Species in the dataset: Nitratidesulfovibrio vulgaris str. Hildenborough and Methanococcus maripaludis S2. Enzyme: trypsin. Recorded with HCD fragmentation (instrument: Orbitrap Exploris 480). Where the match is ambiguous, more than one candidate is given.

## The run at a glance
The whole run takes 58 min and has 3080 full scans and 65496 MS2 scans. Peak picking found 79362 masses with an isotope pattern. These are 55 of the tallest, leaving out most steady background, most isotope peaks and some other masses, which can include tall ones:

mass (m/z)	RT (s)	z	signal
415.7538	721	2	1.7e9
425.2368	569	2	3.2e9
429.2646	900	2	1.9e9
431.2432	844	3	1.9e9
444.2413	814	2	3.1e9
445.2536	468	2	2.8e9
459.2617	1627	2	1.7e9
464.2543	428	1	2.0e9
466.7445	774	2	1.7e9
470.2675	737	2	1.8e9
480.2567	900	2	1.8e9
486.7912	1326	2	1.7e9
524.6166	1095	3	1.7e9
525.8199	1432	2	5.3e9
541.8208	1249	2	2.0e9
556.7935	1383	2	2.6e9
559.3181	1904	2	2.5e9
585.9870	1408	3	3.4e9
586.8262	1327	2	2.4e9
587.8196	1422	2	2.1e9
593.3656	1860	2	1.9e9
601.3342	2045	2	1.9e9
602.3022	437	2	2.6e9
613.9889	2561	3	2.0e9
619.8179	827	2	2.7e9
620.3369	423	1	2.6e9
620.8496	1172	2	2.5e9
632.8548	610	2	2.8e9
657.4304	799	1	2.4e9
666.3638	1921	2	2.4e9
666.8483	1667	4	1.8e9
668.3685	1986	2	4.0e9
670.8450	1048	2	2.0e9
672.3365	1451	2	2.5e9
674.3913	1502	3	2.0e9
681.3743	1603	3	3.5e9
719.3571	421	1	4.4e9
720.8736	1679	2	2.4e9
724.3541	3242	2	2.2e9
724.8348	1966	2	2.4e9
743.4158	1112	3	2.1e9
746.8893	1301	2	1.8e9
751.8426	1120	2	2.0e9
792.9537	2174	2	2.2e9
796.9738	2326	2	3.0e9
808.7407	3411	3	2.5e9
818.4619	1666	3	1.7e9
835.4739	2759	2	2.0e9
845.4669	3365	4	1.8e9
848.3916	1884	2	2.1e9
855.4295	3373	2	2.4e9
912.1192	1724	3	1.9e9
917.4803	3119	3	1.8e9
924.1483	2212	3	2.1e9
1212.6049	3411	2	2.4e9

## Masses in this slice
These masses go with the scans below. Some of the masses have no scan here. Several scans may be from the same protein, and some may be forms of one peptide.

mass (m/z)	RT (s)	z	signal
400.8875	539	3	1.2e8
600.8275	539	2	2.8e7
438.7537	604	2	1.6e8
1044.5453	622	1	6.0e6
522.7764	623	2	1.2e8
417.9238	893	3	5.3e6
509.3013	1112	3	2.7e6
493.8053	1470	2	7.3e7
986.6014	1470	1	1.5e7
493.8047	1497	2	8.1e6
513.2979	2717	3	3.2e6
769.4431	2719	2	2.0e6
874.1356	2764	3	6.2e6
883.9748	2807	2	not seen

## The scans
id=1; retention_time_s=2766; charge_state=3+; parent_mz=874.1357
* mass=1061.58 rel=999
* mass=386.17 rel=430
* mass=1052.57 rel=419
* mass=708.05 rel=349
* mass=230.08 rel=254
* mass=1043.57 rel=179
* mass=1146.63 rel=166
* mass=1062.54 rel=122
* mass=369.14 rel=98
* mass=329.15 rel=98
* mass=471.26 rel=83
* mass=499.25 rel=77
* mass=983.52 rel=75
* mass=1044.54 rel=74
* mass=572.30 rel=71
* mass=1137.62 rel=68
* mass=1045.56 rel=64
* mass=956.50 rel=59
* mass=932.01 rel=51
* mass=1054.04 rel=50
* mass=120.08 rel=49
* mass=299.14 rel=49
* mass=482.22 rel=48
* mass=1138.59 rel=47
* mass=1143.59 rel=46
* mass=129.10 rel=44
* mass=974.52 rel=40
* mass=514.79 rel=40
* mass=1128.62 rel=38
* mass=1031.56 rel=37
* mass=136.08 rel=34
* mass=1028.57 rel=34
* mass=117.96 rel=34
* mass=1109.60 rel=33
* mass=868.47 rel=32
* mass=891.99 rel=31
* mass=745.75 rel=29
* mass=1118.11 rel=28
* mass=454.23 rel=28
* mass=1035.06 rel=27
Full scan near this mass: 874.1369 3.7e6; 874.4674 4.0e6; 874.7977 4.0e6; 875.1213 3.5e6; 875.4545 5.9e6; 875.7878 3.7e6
Best hit: DNVGIPIEVAIAAVDDRLREQGNR [90%]
Peak labels:
230.08	b2
329.15	b3
369.14	b4-NH3
386.17	b4
471.26	a5
482.22	b5-NH3
499.25	b5
514.79	y8^2
572.30	y9^2
868.47	precursor-NH3^3
891.99	y16^2
956.50	y17^2
1028.57	y8
1052.57	y19-H2O^2
1061.58	y19^2
1109.60	y20-NH3^2
1118.11	y20^2
1137.62	y21-H2O^2
1143.59	y9
1146.63	y21^2

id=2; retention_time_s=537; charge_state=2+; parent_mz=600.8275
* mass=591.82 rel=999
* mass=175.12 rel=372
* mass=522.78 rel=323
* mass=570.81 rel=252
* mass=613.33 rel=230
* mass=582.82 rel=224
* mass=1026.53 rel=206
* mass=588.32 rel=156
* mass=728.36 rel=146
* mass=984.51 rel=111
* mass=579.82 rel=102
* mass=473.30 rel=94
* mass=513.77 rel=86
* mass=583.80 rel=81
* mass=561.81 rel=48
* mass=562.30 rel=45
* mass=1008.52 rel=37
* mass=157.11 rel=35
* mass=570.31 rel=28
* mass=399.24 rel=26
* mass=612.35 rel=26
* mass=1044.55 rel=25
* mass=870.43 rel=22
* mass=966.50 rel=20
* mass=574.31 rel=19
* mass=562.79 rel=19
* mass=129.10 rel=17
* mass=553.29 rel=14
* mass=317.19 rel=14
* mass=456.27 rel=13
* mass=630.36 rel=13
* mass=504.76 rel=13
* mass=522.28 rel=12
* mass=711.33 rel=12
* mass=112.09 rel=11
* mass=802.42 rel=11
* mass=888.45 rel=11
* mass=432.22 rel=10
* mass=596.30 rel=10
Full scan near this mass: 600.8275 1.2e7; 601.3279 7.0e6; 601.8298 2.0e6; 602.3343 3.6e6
Best hit: RLEVDDAARR [99%]
Peak labels:
112.09	imm R-NH3
157.11	y1-H2O
175.12	y1
399.24	b3
456.27	y4-NH3
473.30	y4
504.76	b9-H2O^2
513.77	b9^2
522.78	y9^2
570.31	y5-H2O
588.32	y5
591.82	precursor-H2O^2
596.30	b5-NH3
613.33	b5
711.33	b6-NH3
728.36	b6
802.42	y7
870.43	b8
1008.52	b9-H2O
1026.53	b9
1044.55	y9

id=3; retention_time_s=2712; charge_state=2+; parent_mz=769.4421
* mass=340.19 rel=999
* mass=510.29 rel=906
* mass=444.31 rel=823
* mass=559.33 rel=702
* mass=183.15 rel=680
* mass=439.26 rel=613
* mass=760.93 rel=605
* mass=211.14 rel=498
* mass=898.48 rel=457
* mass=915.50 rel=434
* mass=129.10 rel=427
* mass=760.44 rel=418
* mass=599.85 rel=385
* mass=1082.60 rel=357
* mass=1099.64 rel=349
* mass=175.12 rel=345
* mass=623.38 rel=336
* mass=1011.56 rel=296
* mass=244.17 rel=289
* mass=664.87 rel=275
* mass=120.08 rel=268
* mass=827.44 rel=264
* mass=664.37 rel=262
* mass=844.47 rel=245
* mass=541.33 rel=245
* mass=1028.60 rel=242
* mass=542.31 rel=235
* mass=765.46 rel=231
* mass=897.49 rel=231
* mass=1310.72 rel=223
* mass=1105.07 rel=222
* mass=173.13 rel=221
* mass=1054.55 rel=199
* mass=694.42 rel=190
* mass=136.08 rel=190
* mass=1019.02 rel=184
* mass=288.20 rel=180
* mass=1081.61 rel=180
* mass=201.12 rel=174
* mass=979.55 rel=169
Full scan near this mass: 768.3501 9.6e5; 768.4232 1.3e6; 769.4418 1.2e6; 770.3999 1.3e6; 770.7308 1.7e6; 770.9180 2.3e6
Best hit: PIEVAIAAVDDRLR [99%]
Peak labels:
175.12	y1
183.15	a2
211.14	b2
288.20	y2
340.19	b3
439.26	b4
444.31	y3
510.29	b5
541.33	y4-H2O
542.31	y4-NH3
559.33	y4
599.85	y11^2
623.38	b6
664.37	y12^2
664.87	y12^2 iso1
694.42	b7
760.44	precursor-H2O^2
760.93	precursor-NH3^2
765.46	b8
827.44	y7-NH3
844.47	y7
897.49	y8-H2O
898.48	y8-NH3
915.50	y8
979.55	b10
1011.56	y9-NH3
1028.60	y9
1081.61	y10-H2O
1082.60	y10-NH3
1099.64	y10
1310.72	y12-NH3

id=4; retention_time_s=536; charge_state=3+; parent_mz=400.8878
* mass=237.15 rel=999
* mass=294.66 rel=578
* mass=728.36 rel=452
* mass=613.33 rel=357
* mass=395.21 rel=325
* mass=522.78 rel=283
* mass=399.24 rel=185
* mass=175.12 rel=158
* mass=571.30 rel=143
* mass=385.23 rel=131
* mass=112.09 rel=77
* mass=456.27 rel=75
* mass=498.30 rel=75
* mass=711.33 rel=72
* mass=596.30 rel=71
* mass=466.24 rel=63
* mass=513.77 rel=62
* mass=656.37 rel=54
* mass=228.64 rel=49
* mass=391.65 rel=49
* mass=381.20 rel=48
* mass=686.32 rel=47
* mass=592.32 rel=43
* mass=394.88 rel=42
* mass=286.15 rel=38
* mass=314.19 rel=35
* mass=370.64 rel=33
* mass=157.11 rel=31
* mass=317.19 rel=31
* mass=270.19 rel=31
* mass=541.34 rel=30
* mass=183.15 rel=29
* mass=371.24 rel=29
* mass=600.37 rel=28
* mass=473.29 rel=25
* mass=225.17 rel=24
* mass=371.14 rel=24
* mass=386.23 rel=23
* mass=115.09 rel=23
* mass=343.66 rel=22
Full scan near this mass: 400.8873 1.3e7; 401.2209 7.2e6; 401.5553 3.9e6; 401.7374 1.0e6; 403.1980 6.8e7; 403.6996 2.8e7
The same neutral mass as scan 2, in a different charge state and at about the same time. The peaks in common include that scan's b3, b5, b6, b9^2, y1, y4 and y9^2.
Best hit: RLEVDDAARR [99%]
Peak labels:
112.09	imm R-NH3
157.11	y1-H2O
175.12	y1
228.64	y4-NH3^2
237.15	y4^2
270.19	b2
286.15	y5-NH3^2
294.66	y5^2
314.19	y2-NH3
343.66	y6-NH3^2
371.24	a3
385.23	y3-NH3
394.88	precursor-H2O^3
395.21	precursor-NH3^3
399.24	b3
456.27	y4-NH3
466.24	y8^2
473.29	y4
498.30	b4
513.77	b9^2
522.78	y9^2
571.30	y5-NH3
596.30	b5-NH3
613.33	b5
686.32	y6-NH3
711.33	b6-NH3
728.36	b6

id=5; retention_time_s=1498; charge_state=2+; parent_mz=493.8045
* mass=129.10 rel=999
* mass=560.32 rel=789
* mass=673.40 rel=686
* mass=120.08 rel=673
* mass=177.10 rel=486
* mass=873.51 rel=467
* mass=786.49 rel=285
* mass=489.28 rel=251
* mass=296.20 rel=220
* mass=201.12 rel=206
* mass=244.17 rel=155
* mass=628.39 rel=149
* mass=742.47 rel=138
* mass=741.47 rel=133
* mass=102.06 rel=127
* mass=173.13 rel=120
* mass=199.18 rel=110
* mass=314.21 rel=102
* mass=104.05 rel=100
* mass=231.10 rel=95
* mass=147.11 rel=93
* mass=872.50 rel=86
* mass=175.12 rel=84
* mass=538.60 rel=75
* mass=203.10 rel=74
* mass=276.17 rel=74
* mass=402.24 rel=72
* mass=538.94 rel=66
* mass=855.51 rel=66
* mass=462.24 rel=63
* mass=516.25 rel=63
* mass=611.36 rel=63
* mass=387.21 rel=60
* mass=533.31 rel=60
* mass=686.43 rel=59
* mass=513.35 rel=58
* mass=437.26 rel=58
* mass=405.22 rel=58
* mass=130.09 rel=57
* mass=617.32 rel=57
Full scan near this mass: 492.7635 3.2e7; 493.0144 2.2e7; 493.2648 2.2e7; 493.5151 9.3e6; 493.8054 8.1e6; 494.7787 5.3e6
Best hit: ISIIASGGIR [99%]
Peak labels:
173.13	a2
175.12	y1
201.12	b2
296.20	b3-H2O
314.21	b3
402.24	y4
437.26	y9^2
489.28	y5
560.32	y6
673.40	y7
786.49	y8
855.51	y9-H2O
873.51	y9

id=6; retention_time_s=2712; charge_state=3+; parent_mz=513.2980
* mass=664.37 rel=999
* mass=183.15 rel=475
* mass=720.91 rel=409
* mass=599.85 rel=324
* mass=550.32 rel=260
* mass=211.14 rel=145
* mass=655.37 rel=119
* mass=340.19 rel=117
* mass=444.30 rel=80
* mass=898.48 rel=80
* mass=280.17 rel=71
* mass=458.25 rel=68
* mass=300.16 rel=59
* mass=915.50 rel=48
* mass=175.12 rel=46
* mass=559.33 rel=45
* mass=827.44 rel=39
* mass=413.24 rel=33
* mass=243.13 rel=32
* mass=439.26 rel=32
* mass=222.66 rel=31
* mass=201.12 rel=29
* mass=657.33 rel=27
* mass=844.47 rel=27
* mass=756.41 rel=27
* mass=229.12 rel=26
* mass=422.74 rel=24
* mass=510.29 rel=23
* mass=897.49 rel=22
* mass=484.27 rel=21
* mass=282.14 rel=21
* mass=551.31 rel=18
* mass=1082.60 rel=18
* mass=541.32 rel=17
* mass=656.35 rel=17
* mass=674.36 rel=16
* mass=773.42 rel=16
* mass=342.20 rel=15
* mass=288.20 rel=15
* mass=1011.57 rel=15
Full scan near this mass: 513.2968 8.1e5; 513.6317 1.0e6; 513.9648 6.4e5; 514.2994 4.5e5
Same neutral mass as scan 3, in a different charge state and at about the same time. The peaks in common include that scan's y1, y2, y3, y4, y7, y8, y11^2 and y12^2.
Best hit: PIEVAIAAVDDRLR [99%]
Peak labels:
175.12	y1
183.15	a2
201.12	int EV-CO
211.14	b2
222.66	y3^2
229.12	int EV
243.13	int IE
280.17	y4^2
282.14	int EVA-H2O
288.20	y2
300.16	int EVA
340.19	b3
342.20	int IEV
413.24	int IEVA
422.74	y7^2
439.26	b4
444.30	y3
458.25	y8^2
510.29	b5
541.32	y4-H2O
550.32	y10^2
559.33	y4
599.85	y11^2
655.37	y12-H2O^2
656.35	y5-H2O
657.33	y5-NH3
664.37	y12^2
674.36	y5
720.91	y13^2
756.41	y6-NH3
773.42	y6
827.44	y7-NH3
844.47	y7
897.49	y8-H2O
898.48	y8-NH3
915.50	y8
1011.57	y9-NH3
1082.60	y10-NH3

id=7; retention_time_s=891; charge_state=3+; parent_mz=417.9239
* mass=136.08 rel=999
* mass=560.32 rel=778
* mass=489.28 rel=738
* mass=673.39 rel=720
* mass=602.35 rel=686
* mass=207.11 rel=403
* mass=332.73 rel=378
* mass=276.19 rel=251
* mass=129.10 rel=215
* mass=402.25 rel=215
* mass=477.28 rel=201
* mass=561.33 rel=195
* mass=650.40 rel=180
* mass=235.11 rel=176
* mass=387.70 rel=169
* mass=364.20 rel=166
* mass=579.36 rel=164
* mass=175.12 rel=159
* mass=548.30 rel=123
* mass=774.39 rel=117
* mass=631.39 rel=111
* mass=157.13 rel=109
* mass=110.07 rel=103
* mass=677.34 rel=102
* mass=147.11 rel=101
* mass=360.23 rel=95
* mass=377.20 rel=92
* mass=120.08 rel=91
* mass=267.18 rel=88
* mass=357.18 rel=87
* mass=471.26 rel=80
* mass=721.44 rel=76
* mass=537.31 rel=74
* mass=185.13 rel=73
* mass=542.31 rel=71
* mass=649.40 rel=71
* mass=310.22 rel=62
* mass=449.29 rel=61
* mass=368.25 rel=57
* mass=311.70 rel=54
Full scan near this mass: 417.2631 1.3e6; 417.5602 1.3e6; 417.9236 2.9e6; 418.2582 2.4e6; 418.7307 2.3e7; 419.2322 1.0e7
Compared with scan 5, the neutral mass is about 265.16 Da heavier. Recurring here: scan 5's y1, y4, y5 and y6. Moved by the same mass: that scan's b3 to 579.36 (b5 here).
Best hit: HKISIIASGGIR [90%]
Peak labels:
110.07	imm H
175.12	y1
402.25	y4
489.28	y5
542.31	y6-H2O
560.32	y6
579.36	b5

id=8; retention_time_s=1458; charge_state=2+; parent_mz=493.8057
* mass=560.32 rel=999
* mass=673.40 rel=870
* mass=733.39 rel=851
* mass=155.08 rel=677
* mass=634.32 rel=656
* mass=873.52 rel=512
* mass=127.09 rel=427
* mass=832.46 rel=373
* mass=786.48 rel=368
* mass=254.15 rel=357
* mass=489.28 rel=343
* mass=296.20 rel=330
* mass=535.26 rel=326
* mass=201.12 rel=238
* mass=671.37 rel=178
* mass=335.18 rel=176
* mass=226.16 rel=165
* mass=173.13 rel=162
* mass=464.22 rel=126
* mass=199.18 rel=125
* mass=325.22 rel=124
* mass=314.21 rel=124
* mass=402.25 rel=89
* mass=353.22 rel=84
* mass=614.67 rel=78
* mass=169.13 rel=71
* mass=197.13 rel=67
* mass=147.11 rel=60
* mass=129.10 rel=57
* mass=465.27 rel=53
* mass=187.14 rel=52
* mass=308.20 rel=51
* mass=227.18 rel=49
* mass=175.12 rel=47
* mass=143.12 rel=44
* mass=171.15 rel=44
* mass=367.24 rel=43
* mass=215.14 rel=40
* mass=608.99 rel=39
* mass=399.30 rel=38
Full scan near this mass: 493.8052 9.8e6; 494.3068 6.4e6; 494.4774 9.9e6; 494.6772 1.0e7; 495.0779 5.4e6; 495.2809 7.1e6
The same precursor as scan 5. Recurring here: scan 5's b3, y1, y4, y5, y6, y7, y8 and y9.
Best hit: ISIIASGGIR [99%]
Peak labels:
173.13	a2
175.12	y1
201.12	b2
296.20	b3-H2O
314.21	b3
402.25	y4
489.28	y5
560.32	y6
673.40	y7
786.48	y8
873.52	y9

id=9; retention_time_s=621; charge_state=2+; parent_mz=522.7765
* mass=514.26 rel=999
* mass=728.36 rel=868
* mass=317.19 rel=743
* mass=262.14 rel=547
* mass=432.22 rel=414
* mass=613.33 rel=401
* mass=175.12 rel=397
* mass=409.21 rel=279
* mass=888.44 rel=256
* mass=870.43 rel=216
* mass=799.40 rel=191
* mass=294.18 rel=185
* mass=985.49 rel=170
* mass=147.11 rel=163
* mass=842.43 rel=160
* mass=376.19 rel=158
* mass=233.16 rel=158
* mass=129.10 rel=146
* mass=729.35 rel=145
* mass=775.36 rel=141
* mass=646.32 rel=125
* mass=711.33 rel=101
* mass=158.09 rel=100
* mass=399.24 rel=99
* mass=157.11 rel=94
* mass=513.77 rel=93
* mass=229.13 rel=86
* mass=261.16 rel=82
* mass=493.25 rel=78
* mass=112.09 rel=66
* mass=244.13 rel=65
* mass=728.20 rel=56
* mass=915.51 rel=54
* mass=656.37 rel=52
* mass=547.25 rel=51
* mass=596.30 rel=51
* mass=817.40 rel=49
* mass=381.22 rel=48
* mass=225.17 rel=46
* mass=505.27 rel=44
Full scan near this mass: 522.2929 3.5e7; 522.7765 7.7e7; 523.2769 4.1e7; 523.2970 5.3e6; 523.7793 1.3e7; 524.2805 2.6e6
Against scan 2, the neutral mass is about 156.10 Da lighter. Recurring here: scan 2's b3, b5, b6, b8 and y1. Moved by the same mass: that scan's y4 to 317.19 (y3 here), y5 to 432.22 (y4 here), y7 to 646.32 (y6 here), y9 to 888.44 (y8 here).
Best hit: RLEVDDAAR [99%]
Peak labels:
112.09	imm R-NH3
157.11	y1-H2O
158.09	y1-NH3
175.12	y1
229.13	y2-NH3
317.19	y3
399.24	b3
432.22	y4
513.77	precursor-H2O^2
514.26	precursor-NH3^2
547.25	y5
596.30	b5-NH3
613.33	b5
646.32	y6
711.33	b6-NH3
728.36	b6
775.36	y7
799.40	b7
842.43	a8
870.43	b8
888.44	y8

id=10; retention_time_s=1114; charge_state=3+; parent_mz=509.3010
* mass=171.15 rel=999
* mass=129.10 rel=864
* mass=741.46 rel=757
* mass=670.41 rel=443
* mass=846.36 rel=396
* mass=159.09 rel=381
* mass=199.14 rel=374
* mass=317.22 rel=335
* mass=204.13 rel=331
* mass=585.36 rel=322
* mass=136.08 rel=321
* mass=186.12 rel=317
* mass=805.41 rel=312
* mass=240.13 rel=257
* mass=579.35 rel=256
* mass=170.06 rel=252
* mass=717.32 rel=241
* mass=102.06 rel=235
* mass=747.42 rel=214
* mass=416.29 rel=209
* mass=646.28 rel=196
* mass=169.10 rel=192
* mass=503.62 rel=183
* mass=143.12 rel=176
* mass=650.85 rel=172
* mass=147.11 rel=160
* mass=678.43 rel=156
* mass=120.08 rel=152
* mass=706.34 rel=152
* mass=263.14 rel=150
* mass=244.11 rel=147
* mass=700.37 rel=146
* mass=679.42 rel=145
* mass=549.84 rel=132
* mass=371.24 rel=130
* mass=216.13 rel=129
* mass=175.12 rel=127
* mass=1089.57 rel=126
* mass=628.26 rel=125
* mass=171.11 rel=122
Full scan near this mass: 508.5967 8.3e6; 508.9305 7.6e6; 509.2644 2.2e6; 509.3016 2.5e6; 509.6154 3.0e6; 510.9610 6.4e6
Best hit: WGIATQKPELVKR [99%]
Peak labels:
102.06	imm E
159.09	imm W
175.12	y1
244.11	b2
371.24	y6^2
503.62	precursor-NH3^3
549.84	y9^2
585.36	y10^2
670.41	y12^2
741.46	y6

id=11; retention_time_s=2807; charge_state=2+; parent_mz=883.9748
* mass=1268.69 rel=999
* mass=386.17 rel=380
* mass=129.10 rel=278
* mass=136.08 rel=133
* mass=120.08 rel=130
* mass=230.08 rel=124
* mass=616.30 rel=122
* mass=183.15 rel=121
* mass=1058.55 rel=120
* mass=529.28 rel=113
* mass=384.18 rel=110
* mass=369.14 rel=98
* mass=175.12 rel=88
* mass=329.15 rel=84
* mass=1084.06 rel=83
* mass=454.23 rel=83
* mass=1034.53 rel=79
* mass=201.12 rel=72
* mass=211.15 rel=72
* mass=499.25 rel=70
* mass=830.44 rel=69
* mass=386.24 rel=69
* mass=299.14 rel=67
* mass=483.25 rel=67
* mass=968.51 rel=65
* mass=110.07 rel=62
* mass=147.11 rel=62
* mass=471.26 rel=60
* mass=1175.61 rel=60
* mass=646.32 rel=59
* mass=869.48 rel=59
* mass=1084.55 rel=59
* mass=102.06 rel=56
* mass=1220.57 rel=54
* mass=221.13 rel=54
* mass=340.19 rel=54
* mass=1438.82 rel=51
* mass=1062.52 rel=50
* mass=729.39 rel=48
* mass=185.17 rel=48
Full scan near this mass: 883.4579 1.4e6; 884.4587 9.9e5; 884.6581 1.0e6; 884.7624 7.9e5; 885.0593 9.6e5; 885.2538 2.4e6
Compared with scan 1, this peptide measures about 853.45 Da lighter. The peaks in common include that scan's b2, b3, b4 and b5. Shifted by that mass: scan 1's y8 to 175.12 (y1 here).
Best hit: DNVGIPIEVAIAAVDDR [99%]
Peak labels:
102.06	imm E
175.12	y1
183.15	int IP-CO
211.15	int IP
230.08	b2
329.15	b3
340.19	int PIE
369.14	b4-NH3
386.17	b4
471.26	a5
499.25	b5
646.32	y6
830.44	y8
1058.55	y10
1268.69	y12
Looks chimeric with: GKLENEVYEIPYEQDFKIALLKLHSMGADIDELSPEQR (5+), giving y4 529.28, y5 616.30, y6 729.39, b9 1062.52, b10 1175.61

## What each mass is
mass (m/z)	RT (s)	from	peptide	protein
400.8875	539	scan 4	RLEVDDAARR	gltB
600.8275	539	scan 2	RLEVDDAARR	gltB
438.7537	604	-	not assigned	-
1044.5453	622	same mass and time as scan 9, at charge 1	RLEVDDAAR	gltB
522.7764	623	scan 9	RLEVDDAAR	gltB
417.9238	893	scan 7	HKISIIASGGIR	gltB
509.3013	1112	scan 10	WGIATQKPELVKR	gltB
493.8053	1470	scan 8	ISIIASGGIR	gltB
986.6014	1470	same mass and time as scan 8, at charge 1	ISIIASGGIR	gltB
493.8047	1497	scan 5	ISIIASGGIR	gltB
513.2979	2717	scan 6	PIEVAIAAVDDRLR	gltB
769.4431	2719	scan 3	PIEVAIAAVDDRLR	gltB
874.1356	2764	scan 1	DNVGIPIEVAIAAVDDRLREQGNR	gltB
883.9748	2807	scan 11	DNVGIPIEVAIAAVDDR	gltB

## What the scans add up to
- Scans 1, 2, 3, 4, 5, 6, 7, 8, 9, 10 and 11: 8 peptides of Archaeal glutamate synthase [NADPH] (gltB, Q6M137). These scans cover residues 359-394 and 435-456 of its 510 residues.